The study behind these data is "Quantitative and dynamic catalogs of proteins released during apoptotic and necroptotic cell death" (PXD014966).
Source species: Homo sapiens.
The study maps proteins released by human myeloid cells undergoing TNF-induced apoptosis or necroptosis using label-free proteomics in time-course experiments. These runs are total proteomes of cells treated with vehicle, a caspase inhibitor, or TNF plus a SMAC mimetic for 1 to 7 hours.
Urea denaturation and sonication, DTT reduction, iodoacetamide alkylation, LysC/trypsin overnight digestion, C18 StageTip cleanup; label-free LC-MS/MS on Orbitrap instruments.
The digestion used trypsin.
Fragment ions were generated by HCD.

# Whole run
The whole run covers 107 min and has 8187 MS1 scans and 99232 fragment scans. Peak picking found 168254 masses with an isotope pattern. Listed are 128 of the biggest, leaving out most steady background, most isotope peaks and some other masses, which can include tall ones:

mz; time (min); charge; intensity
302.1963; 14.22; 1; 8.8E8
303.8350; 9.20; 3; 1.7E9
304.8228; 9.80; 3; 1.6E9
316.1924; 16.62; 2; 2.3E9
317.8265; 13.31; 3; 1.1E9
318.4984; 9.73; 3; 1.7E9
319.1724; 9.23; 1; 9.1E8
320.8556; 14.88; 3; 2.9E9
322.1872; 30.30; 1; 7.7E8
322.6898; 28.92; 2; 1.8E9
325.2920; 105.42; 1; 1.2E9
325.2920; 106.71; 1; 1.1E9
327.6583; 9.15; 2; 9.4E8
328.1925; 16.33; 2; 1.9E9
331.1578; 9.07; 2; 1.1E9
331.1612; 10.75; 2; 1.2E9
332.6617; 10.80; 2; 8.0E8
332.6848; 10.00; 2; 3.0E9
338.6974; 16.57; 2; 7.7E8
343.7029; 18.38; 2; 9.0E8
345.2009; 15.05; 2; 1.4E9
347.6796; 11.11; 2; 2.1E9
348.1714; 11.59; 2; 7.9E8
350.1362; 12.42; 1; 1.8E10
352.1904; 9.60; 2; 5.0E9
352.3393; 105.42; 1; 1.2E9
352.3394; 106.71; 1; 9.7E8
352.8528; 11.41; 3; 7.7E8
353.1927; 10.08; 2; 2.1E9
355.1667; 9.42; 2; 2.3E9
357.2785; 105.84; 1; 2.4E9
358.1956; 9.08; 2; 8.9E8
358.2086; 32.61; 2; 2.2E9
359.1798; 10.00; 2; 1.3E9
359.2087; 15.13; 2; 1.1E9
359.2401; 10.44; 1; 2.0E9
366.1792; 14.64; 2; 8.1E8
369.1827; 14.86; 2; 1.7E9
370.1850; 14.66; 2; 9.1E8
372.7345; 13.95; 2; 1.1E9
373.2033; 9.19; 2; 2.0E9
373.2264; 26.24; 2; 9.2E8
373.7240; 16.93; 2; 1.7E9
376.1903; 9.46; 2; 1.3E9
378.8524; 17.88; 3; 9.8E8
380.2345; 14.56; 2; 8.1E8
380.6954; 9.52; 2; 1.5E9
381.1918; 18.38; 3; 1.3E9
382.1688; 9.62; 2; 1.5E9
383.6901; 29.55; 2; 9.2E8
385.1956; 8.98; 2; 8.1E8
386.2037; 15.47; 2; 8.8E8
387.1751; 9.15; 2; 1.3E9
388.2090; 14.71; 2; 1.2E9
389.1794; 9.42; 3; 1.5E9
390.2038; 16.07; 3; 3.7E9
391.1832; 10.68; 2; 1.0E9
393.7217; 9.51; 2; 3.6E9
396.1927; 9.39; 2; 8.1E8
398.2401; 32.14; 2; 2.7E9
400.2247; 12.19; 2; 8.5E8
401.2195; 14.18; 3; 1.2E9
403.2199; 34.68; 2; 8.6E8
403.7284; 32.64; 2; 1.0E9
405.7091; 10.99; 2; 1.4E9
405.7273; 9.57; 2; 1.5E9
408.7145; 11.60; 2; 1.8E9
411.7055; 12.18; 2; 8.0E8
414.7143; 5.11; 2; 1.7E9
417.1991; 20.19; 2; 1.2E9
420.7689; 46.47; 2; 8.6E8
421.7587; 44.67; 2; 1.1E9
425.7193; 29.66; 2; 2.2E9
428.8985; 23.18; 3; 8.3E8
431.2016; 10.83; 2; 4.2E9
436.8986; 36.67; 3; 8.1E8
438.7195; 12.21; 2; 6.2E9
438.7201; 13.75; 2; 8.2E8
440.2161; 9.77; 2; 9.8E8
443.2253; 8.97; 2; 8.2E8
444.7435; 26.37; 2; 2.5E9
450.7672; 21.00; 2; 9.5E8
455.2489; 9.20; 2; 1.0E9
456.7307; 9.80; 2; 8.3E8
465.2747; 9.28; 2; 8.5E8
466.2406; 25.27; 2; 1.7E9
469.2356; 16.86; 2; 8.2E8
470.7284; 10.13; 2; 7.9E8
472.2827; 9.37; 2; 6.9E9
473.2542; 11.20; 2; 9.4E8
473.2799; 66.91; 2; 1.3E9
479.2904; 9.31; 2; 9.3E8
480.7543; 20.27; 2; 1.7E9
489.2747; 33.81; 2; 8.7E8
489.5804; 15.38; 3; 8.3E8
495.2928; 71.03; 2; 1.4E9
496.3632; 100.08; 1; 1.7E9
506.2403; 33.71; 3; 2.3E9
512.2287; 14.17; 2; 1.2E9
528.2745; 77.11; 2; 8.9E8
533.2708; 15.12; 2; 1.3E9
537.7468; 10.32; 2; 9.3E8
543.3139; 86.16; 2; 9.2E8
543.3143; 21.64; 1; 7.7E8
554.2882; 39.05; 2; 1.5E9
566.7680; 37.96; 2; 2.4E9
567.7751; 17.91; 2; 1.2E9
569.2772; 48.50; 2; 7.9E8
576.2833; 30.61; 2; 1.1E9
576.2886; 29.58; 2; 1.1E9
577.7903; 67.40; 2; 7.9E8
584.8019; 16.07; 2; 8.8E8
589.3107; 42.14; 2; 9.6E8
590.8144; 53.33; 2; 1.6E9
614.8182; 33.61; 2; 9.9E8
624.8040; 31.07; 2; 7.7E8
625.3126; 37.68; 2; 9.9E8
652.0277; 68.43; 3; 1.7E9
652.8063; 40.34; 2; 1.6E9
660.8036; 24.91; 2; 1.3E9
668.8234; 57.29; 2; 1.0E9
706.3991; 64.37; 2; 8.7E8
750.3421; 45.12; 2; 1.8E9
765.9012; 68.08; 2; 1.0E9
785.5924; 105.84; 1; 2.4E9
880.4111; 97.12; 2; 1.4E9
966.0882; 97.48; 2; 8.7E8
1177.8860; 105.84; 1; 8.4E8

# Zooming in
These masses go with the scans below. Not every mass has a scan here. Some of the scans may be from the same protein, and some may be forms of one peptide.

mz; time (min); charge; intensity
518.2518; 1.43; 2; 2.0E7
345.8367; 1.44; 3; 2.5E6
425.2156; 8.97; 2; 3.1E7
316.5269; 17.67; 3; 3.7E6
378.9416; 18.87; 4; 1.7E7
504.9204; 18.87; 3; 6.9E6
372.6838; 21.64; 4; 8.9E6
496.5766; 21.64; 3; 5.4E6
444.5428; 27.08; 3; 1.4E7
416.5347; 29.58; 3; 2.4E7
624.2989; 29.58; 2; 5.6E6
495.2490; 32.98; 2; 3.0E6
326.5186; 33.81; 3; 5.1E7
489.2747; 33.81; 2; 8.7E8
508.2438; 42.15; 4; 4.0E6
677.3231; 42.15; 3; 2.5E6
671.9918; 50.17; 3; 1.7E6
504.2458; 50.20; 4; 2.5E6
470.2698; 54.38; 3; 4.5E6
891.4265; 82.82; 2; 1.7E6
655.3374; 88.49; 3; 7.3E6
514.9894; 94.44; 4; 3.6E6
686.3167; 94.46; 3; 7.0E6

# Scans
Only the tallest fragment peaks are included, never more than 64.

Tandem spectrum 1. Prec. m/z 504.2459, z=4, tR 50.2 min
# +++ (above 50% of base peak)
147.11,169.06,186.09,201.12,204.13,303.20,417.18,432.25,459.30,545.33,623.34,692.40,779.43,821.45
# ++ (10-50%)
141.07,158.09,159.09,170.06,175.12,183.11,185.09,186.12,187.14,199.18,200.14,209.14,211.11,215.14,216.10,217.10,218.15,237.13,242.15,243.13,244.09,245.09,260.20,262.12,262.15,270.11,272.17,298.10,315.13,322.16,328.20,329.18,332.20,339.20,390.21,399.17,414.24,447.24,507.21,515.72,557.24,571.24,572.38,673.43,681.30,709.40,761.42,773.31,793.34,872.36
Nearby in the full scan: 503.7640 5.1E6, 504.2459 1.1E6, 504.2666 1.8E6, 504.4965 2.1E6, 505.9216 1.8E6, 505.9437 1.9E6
Candidates:
  WYHGHMSGGQAETLLQAK	probable
Source protein: Tyrosine-protein phosphatase non-receptor type 6 (PTPN6, P29350)
Fragment ions:
y1+	147.11
y2-NH3+	201.12
y4+	459.30
b10++	571.24
y6+	673.43
y2+	218.15
imm W	159.09
y3-NH3+	329.18
b9++	507.21
y5+	572.38
a2+	322.16
b5+	681.30
y3-H2O+	328.20
y2-H2O+	200.14
Probable co-eluting peptide: ANEFLEVGK [z=2] - b2+ 186.09, y2+ 204.13, y3+ 303.20, b3+ 315.13, y4+ 432.25, y5+ 545.33, y6+ 692.40, y7+ 821.45

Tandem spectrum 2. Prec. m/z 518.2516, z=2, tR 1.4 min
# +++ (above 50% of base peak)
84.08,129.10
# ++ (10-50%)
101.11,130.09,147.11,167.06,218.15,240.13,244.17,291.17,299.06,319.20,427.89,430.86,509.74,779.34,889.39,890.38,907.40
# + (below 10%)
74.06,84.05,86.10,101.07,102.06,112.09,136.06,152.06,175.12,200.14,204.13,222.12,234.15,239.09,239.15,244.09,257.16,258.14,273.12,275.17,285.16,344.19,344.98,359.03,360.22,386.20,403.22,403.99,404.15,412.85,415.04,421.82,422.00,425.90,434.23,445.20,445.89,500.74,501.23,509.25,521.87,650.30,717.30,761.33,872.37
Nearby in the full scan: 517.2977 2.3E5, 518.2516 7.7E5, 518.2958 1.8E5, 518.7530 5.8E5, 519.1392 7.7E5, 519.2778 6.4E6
Candidates:
  KQESEDTAK	confident
Source protein: Tyrosine-protein phosphatase non-receptor type 6 (PTPN6, P29350)
Fragment ions:
imm K-NH3	84.08
y1-H2O+	129.10
y1+	147.11
p-NH3++	509.74
y7+	779.34
y3+	319.20
y8+	907.40
y1-NH3+	130.09
y8-NH3+	890.38
a1+	101.11
b2-NH3+	240.13
y2+	218.15
b8+	889.39
b2-H2O+	239.15
y6+	650.30
b6+	717.30
imm Q	101.07
b8++	445.20
y7-H2O+	761.33
y4+	434.23
b2+	257.16
p-H2O++	509.25
b3+	386.20
imm E-H2O	84.05
b8-NH3+	872.37
imm E	102.06
imm T	74.06
y2-H2O+	200.14

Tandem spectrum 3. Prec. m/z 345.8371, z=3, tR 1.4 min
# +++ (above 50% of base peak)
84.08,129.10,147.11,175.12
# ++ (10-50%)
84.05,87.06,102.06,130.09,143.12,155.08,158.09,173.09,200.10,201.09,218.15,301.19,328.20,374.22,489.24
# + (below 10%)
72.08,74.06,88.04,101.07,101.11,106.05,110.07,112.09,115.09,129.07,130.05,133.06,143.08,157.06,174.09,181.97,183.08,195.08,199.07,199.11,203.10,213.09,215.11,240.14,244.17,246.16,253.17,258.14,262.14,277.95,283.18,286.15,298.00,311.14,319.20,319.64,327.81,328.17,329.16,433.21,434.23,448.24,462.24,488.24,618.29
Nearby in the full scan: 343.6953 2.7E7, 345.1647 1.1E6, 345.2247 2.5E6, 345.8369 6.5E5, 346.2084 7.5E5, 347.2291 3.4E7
Same neutral mass as scan 2, at another charge and at about the same time. The peaks in common include scan 2's y1+, y2+, y3+ and y4+.
Candidates:
  KQESEDTAK	probable
Source protein: Tyrosine-protein phosphatase non-receptor type 6 (PTPN6, P29350)
Fragment ions:
imm K-NH3	84.08
y1+	147.11
y1-H2O+	129.10
imm E	102.06
imm E-H2O	84.05
y1-NH3+	130.09
y3-H2O+	301.19
y2+	218.15
imm D	88.04
y1++	74.06
y4+	434.23
imm Q	101.07
y3+	319.20
b2-NH3+	240.14
a1+	101.11

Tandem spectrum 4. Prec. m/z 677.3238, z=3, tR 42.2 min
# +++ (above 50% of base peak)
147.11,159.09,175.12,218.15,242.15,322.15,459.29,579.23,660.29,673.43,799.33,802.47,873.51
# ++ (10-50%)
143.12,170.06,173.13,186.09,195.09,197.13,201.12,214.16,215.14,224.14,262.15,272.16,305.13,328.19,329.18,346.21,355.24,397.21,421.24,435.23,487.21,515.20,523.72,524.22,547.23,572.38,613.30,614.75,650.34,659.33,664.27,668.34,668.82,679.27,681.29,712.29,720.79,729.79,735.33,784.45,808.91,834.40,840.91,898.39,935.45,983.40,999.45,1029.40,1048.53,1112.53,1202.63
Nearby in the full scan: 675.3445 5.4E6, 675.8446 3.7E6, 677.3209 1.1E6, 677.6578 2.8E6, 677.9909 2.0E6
Compared with scan 1, this peptide measures about 16.00 Da heavier. The peaks in common include scan 1's b5+, y1+, y2+, y4+, y5+ and y6+. Moved by the same mass, divided by the ion's charge: scan 1's b9++ to 515.20, b10++ to 579.23.
Candidates:
  WYHGHM[+15.9949]SGGQAETLLQAK	confident
Source protein: Tyrosine-protein phosphatase non-receptor type 6 (PTPN6, P29350)
Fragment ions:
imm W	159.09
y6+	673.43
y7+	802.47
y8+	873.51
a2+	322.15
y4+	459.29
y2+	218.15
y1+	147.11
internal LQ	242.15
b10++	579.23
y3-NH3+	329.18
y3+	346.21
y5+	572.38
b9++	515.20
y2-NH3+	201.12
internal LQ-CO	214.16
b3+	487.21
internal TL	215.14
y16++	840.91
b11++	614.75
b13-H2O++	720.79
b5+	681.29
internal TL-H2O	197.13
b12++	679.27
internal LLQ	355.24
internal HG	195.09
b13++	729.79
y12+	1202.63
b9+	1029.40
internal GQ	186.09
b16-NH3++	898.39
y7-H2O+	784.45
y16-CH4SO++	808.91

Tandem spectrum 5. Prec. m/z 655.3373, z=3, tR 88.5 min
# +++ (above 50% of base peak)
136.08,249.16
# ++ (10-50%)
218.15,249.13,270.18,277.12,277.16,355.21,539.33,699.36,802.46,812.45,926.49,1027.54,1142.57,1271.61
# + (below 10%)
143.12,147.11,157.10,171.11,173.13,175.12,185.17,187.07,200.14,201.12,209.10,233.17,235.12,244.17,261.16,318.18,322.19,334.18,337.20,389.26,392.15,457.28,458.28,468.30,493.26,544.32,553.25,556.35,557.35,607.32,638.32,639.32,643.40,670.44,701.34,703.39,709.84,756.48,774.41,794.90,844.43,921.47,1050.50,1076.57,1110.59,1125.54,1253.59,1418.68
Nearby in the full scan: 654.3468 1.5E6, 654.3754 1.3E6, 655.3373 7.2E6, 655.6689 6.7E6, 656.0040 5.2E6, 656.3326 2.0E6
Candidates:
  YLVGLFEDTNLC[+57.0215]AIHAK	confident
Source protein: Histone H3.1 (H3C1, P68431) (or a close relative)
Fragment ions:
a2+	249.16
imm Y	136.08
b2+	277.16
y6+	699.36
y3+	355.21
y10+	1142.57
y11+	1271.61
y7+	812.45
y9+	1027.54
y8+	926.49
internal FE	277.12
internal LVG	270.18
y5+	539.33
y2+	218.15
internal FE-CO	249.13
internal HA	209.10
y4+	468.30
y1+	147.11
internal FED	392.15
internal LF-CO	233.17
y12+	1418.68
internal GLF	318.18
y12++	709.84
y10-NH3+	1125.54
internal GL-CO	143.12
internal LF	261.16
y15++	844.43
internal GL	171.11
y14++	794.90
y2-NH3+	201.12
y3-H2O+	337.20
y2-H2O+	200.14
y11-H2O+	1253.59
internal AIH	322.19
internal VG	157.10

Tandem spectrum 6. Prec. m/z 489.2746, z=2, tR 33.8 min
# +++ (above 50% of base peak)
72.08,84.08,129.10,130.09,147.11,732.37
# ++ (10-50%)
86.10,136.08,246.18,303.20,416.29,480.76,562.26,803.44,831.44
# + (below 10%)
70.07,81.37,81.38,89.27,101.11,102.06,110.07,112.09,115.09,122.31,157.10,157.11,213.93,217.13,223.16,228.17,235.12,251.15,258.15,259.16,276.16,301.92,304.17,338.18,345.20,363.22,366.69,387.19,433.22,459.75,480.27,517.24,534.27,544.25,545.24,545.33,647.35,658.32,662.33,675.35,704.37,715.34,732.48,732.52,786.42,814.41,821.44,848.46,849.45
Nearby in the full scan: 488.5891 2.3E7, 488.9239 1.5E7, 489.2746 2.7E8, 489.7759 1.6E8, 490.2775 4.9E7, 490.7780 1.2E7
Candidates:
  RFEELGVK	confident
Source protein: Lactoylglutathione lyase (GLO1, Q04760)
Fragment ions:
y1+	147.11
b6+	732.37
imm V	72.08
y1-NH3+	130.09
y1-H2O+	129.10
imm K-NH3	84.08
a7+	803.44
b4+	562.26
imm L/I	86.10
b7+	831.44
y2+	246.18
y3+	303.20
y4+	416.29
p-NH3++	480.76
b5+	675.35
b3+	433.22
b6-NH3+	715.34
a6+	704.37
a4+	534.27
p-H2O++	480.27
a5+	647.35
b4-NH3+	545.24
y7+	821.44
y2-H2O+	228.17
imm K	101.11
b5++	338.18
b7-NH3+	814.41
y5+	545.33
imm R-NH3	112.09
b6++	366.69
b2+	304.17
imm E	102.06
internal GV	157.10
b5-NH3+	658.32
b4-H2O+	544.25

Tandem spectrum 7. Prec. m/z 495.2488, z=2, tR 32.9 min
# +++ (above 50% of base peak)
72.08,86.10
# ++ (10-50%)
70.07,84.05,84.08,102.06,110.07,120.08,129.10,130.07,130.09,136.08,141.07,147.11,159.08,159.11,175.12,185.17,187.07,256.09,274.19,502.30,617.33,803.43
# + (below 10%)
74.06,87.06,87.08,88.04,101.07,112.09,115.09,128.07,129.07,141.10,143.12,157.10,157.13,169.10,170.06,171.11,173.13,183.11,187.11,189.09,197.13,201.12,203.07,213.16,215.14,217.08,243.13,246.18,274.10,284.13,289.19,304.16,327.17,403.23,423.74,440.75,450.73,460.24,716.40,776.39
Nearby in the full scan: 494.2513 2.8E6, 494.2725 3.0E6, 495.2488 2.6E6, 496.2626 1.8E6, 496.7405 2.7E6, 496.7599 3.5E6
Candidates:
  ADSVDVEVR	confident
Source protein: Nuclear receptor corepressor 1 (NCOR1, O75376)
Fragment ions:
imm V	72.08
y5+	617.33
y1+	175.12
b2+	187.07
y2+	274.19
imm E	102.06
y4+	502.30
a2+	159.08
imm E-H2O	84.05
b3-H2O+	256.09
y7+	803.43
b3+	274.10
imm R-NH3	112.09
y3+	403.23
imm D	88.04
y6+	716.40
y8-H2O++	450.73

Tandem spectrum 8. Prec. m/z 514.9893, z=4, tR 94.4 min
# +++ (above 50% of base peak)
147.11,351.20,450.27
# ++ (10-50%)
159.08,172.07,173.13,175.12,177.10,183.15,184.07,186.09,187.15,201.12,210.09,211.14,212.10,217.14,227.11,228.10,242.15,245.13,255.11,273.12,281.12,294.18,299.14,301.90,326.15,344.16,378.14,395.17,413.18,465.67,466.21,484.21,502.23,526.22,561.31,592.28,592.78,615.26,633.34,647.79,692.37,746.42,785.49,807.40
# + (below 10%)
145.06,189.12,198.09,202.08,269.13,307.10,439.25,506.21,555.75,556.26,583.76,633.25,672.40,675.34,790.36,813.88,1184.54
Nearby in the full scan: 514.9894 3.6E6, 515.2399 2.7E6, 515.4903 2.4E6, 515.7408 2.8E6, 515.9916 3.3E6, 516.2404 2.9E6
Candidates:
  AGGSASAMLQPLLDNQVGFK + an iron(III) ion in place of three protons (+52.911 Da) (site open)	probable
Source protein: Proteasome subunit beta type-1 (PSMB1, P20618)
Fragment ions:
y3+	351.20
y1+	147.11
y4+	450.27
internal PL-CO	183.15
b4-H2O+	255.11
b7-H2O+	484.21
y2+	294.18
internal LQ	242.15
internal PL	211.14
b5-H2O+	326.15
y5-NH3+	561.31
b7+	502.23
b8-H2O+	615.26
b6-H2O+	413.18
y6+	692.37
b4+	273.12
internal GGS-H2O	184.07
b5+	344.16
y11-NH3++	647.79
b3+	186.09
internal SA	159.08
y14++	813.88
internal GGS	202.08
internal GS	145.06
y6-NH3+	675.34

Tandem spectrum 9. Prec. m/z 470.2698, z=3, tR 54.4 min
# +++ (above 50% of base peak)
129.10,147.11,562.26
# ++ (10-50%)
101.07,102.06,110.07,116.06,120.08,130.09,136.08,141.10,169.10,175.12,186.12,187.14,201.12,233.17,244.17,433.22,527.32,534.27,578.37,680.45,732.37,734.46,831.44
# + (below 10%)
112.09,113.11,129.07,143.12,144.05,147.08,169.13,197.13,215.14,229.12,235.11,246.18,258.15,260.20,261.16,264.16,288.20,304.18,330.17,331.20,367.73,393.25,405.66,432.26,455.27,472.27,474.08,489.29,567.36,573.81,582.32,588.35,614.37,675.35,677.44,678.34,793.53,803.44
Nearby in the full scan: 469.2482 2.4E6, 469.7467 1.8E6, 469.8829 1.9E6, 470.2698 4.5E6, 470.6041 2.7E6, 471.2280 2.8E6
Compared with scan 6, the neutral mass is about 431.25 Da heavier. Recurring here: scan 6's b2+, b3+, b4+, b5+, b6+, b7+, y1+ and y2+. Shifted by that mass, divided by the ion's charge: scan 6's b6++ to 582.32 (b9++ here), y3+ to 734.46 (y6+ here).
Candidates:
  RFEELGVK[+57.0215]FVK	probable
Source protein: Lactoylglutathione lyase (GLO1, Q04760)
Fragment ions:
b4+	562.26
y1-H2O+	129.10
y1+	147.11
imm F	120.08
y1-NH3+	130.09
b3+	433.22
y6+	734.46
b6+	732.37
imm E	102.06
y4+	578.37
a4+	534.27
b7+	831.44
y3+	393.25
b2+	304.18
internal GVK[+57.0215]F	489.29
y6++	367.73
internal VK[+57.0215]F	432.26
a7+	803.44
y3++	197.13
b9++	582.32
y5+	677.44
b9-NH3++	573.81
b5+	675.35
y2+	246.18
imm R-NH3	112.09

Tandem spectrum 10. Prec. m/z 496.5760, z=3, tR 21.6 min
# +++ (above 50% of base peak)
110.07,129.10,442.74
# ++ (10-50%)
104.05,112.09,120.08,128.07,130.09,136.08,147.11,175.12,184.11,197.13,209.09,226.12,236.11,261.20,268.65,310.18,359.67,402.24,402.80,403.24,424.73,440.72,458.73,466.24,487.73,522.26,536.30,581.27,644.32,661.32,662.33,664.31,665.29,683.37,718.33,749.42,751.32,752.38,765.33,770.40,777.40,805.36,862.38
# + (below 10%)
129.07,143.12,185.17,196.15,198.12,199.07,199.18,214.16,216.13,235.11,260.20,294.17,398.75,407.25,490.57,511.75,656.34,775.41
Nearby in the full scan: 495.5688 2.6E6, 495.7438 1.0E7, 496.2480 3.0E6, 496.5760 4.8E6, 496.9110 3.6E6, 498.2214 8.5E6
Candidates:
  RHLEFSHDQYR	confident
Source protein: N-acetylneuraminate-9-phosphate synthase (NANS, Q9NR45)
Fragment ions:
imm H	110.07
y4+	581.27
y1+	175.12
imm F	120.08
b4+	536.30
y3+	466.24
imm Y	136.08
y5++	359.67
y5+	718.33
y6+	805.36
b6+	770.40
b6-H2O+	752.38
imm R-NH3	112.09
b4++	268.65
b5+	683.37
b8++	511.75
p-H2O+++	490.57
b3+	407.25
b2+	294.17

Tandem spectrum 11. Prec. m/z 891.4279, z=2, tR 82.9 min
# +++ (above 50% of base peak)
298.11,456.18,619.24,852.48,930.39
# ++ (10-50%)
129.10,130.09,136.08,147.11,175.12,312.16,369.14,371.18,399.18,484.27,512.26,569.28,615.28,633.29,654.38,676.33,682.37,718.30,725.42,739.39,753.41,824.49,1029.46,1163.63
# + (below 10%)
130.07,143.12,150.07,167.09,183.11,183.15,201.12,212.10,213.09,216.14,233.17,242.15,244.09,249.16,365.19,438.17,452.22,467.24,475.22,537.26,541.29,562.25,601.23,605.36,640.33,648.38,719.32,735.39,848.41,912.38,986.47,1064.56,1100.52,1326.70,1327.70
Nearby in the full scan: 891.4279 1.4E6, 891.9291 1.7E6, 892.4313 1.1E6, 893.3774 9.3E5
Candidates:
  GFGHIGIAVPDVYSAC[+47.9847]K	probable
Source protein: Lactoylglutathione lyase (GLO1, Q04760)
Fragment ions:
y4+	456.18
y8+	930.39
b9+	852.48
y2+	298.11
y5+	619.24
b8+	753.41
y1+	147.11
b5+	512.26
b7+	682.37
y3+	369.14
b4+	399.18
a5+	484.27
imm Y	136.08
y1-NH3+	130.09
a4+	371.18
b6+	569.28
y1-H2O+	129.10
a7+	654.38
internal PDVYSA	633.29
internal VPD	312.16
b12+	1163.63
y6+	718.30
y9+	1029.46
a8+	725.42
y8-H2O+	912.38
b13+ M+1	1327.70
internal PD	213.09
internal PDVY	475.22
y5-H2O+	601.23
b13+	1326.70
b11+	1064.56
y4-H2O+	438.17
internal PDVYS	562.25
internal GIA	242.15
a6+	541.29
b8-H2O+	735.39

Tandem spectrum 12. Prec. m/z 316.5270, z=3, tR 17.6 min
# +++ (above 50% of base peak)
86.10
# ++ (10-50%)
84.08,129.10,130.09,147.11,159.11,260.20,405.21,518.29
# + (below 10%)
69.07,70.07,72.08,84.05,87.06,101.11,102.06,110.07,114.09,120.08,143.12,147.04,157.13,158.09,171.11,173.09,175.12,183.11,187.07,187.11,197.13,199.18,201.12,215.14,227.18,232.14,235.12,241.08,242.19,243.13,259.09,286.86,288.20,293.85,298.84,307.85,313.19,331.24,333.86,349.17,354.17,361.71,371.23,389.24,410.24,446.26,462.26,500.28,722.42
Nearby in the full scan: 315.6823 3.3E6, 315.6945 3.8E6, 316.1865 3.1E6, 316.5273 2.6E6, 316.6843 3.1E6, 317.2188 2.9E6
Candidates:
  KPPHVELK	confident
Source protein: Testis-expressed protein 2 (TEX2, Q8IWB9)
Fragment ions:
imm L/I	86.10
y1+	147.11
imm K-NH3	84.08
y1-H2O+	129.10
y2+	260.20
y1-NH3+	130.09
imm P	70.07
imm V	72.08
y3-H2O+	371.23
internal EL-CO	215.14
imm E-H2O	84.05
y6++	361.71
imm H	110.07
imm E	102.06
y7++	410.24
internal EL	243.13
y2-H2O+	242.19
y3+	389.24
y5++	313.19
internal PH	235.12
y6+	722.42
a1+	101.11

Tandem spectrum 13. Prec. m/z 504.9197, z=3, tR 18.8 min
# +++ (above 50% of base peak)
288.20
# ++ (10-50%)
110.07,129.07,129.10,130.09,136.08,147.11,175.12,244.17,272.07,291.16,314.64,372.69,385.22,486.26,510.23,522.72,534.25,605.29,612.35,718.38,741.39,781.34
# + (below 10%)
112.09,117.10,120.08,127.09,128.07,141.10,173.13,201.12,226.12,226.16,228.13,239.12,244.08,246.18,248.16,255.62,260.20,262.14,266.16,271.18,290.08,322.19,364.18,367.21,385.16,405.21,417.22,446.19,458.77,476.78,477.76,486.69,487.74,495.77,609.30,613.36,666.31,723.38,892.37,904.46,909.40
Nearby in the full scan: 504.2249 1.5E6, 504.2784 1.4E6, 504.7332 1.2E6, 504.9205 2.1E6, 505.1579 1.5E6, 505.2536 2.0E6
Candidates:
  HKEDVYENLHTK	confident
Source protein: Tyrosine-protein phosphatase non-receptor type 6 (PTPN6, P29350)
Fragment ions:
imm Y	136.08
imm H	110.07
y1-H2O+	129.10
y1+	147.11
y6+	741.39
b4+	510.23
y1-NH3+	130.09
y5+	612.35
y3+	385.22
b5+	609.30
y2+	248.16
b4++	255.62
y6-H2O+	723.38
a3+	367.21
y7+	904.46
b2+	266.16
Probable co-eluting peptide: EC[+57.0215]LAETER [z=2] - y1+ 175.12, b2+ 290.08, y3+ 405.21, y4+ 534.25, y5+ 605.29, y6+ 718.38

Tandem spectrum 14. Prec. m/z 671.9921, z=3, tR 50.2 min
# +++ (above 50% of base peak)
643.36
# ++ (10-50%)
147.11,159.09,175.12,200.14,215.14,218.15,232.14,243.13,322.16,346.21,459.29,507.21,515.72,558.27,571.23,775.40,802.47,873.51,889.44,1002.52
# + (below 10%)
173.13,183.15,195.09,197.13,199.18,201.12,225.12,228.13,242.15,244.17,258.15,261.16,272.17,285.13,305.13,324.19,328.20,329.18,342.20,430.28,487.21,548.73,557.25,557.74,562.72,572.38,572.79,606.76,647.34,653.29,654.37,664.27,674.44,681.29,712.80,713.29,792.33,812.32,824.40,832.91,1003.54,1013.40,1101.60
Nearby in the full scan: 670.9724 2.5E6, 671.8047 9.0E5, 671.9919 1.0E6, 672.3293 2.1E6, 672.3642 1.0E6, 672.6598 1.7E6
Same neutral mass as scan 1, in a different charge state and at about the same time. The peaks in common include that scan's b5+, b9++, b10++, y1+, y2+, y4+ and y5+.
Candidates:
  WYHGHMSGGQAETLLQAK	confident
Source protein: Tyrosine-protein phosphatase non-receptor type 6 (PTPN6, P29350)
Fragment ions:
y8+	873.51
imm W	159.09
y1+	147.11
y7+	802.47
a2+	322.16
y4+	459.29
y2-H2O+	200.14
b10++	571.23
y2+	218.15
y3+	346.21
b9++	507.21
b5+	681.29
y5+	572.38
b9+	1013.40
y3-NH3+	329.18
b3+	487.21
b10-NH3++	562.72
y3-H2O+	328.20
y16++	832.91
b13-H2O++	712.80
b11++	606.76
y2-NH3+	201.12
b6+	812.32
b13-NH3++	713.29
y16-NH3++	824.40

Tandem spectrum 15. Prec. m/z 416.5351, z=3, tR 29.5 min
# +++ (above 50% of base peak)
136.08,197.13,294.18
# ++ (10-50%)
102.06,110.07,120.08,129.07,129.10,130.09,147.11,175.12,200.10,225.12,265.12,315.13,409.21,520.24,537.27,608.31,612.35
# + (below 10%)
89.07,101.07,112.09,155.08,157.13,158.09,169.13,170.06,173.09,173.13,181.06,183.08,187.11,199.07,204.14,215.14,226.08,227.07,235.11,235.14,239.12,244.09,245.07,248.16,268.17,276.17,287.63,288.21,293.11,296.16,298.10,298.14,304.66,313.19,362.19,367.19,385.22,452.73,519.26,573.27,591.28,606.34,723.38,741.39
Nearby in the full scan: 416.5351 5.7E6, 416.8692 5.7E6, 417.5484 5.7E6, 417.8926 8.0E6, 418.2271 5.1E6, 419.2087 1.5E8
Compared with scan 13, the neutral mass is about 265.15 Da lighter. Recurring here: scan 13's y1+, y2+, y3+, y5+ and y6+. Shifted by that mass: scan 13's b4+ to 245.07 (b2+ here).
Candidates:
  EDVYENLHTK	confident
Source protein: Tyrosine-protein phosphatase non-receptor type 6 (PTPN6, P29350)
Fragment ions:
imm Y	136.08
y1+	147.11
internal YENL	520.24
y1-H2O+	129.10
y1-NH3+	130.09
a1+	102.06
imm H	110.07
y5+	612.35
y2+	248.16
y6+	741.39
y3+	385.22
b2-H2O+	227.07
y7++	452.73
y6-H2O++	362.19
y6-H2O+	723.38
b2+	245.07

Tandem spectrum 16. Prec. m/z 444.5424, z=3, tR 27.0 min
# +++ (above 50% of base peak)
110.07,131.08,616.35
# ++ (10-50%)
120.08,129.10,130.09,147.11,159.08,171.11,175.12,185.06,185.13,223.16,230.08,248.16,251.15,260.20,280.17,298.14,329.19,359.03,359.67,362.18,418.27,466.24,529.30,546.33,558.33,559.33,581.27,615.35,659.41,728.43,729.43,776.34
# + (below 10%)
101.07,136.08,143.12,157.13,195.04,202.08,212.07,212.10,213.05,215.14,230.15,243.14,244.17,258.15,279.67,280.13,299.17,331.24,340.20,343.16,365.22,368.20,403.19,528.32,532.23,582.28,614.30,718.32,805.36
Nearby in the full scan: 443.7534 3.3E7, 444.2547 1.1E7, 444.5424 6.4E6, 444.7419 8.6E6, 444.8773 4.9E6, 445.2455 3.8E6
Compared with scan 10, the neutral mass is about 156.10 Da lighter. Shared peaks include scan 10's y1+, y3+, y4+, y5+, y5++ and y6+. Shifted by that mass: that scan's b3+ to 251.15 (b2+ here), b6+ to 614.30 (b5+ here).
Candidates:
  HLEFSHDQYR	confident
Source protein: N-acetylneuraminate-9-phosphate synthase (NANS, Q9NR45)
Fragment ions:
imm H	110.07
y4+	581.27
b2+	251.15
y3+	466.24
imm F	120.08
a2+	223.16
y1+	175.12
y5++	359.67
b3-H2O+	362.18
y5+	718.32
y8-H2O++	532.23
y6+	805.36
imm Q	101.07
imm Y	136.08
b5+	614.30
y6++	403.19

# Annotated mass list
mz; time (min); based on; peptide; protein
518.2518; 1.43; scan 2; KQESEDTAK; PTPN6
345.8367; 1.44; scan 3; KQESEDTAK; PTPN6
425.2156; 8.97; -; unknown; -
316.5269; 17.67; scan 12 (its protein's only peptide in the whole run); KPPHVELK; TEX2 (rests on one peptide)
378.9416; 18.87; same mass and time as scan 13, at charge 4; HKEDVYENLHTK; PTPN6
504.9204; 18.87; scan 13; HKEDVYENLHTK; PTPN6
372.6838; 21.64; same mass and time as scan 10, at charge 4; RHLEFSHDQYR; NANS
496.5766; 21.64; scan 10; RHLEFSHDQYR; NANS
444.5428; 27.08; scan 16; HLEFSHDQYR; NANS
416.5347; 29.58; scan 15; EDVYENLHTK; PTPN6
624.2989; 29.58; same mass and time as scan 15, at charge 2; EDVYENLHTK; PTPN6
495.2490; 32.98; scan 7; ADSVDVEVR; NCOR1
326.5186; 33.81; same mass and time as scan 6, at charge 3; RFEELGVK; GLO1
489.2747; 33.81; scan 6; RFEELGVK; GLO1
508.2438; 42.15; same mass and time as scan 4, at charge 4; WYHGHM[+15.9949]SGGQAETLLQAK; PTPN6
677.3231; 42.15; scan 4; WYHGHM[+15.9949]SGGQAETLLQAK; PTPN6
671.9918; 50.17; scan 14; WYHGHMSGGQAETLLQAK; PTPN6
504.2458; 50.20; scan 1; WYHGHMSGGQAETLLQAK; PTPN6
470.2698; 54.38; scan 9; RFEELGVK[+57.0215]FVK; GLO1
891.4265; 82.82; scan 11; GFGHIGIAVPDVYSAC[+47.9847]K; GLO1
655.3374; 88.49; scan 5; YLVGLFEDTNLC[+57.0215]AIHAK; H3C1 (or a close relative)
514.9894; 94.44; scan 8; AGGSASAMLQPLLDNQVGFK, carrying an iron(III) ion in place of three protons (+52.911 Da) at an undetermined site; PSMB1
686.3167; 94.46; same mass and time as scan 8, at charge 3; AGGSASAMLQPLLDNQVGFK, carrying an iron(III) ion in place of three protons (+52.911 Da) at an undetermined site; PSMB1

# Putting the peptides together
- Scans 1, 2, 3, 4, 13, 14 and 15: 4 peptides of Tyrosine-protein phosphatase non-receptor type 6 (PTPN6, P29350). These scans cover residues 110-127, 233-241 and 559-570 of its 595 residues.
- Scans 6, 9 and 11: 3 peptides of Lactoylglutathione lyase (GLO1, Q04760). These scans cover residues 124-151 of its 184 residues.
- Scans 10 and 16: 2 peptides of N-acetylneuraminate-9-phosphate synthase (NANS, Q9NR45). These scans cover residues 86-96 of its 359 residues.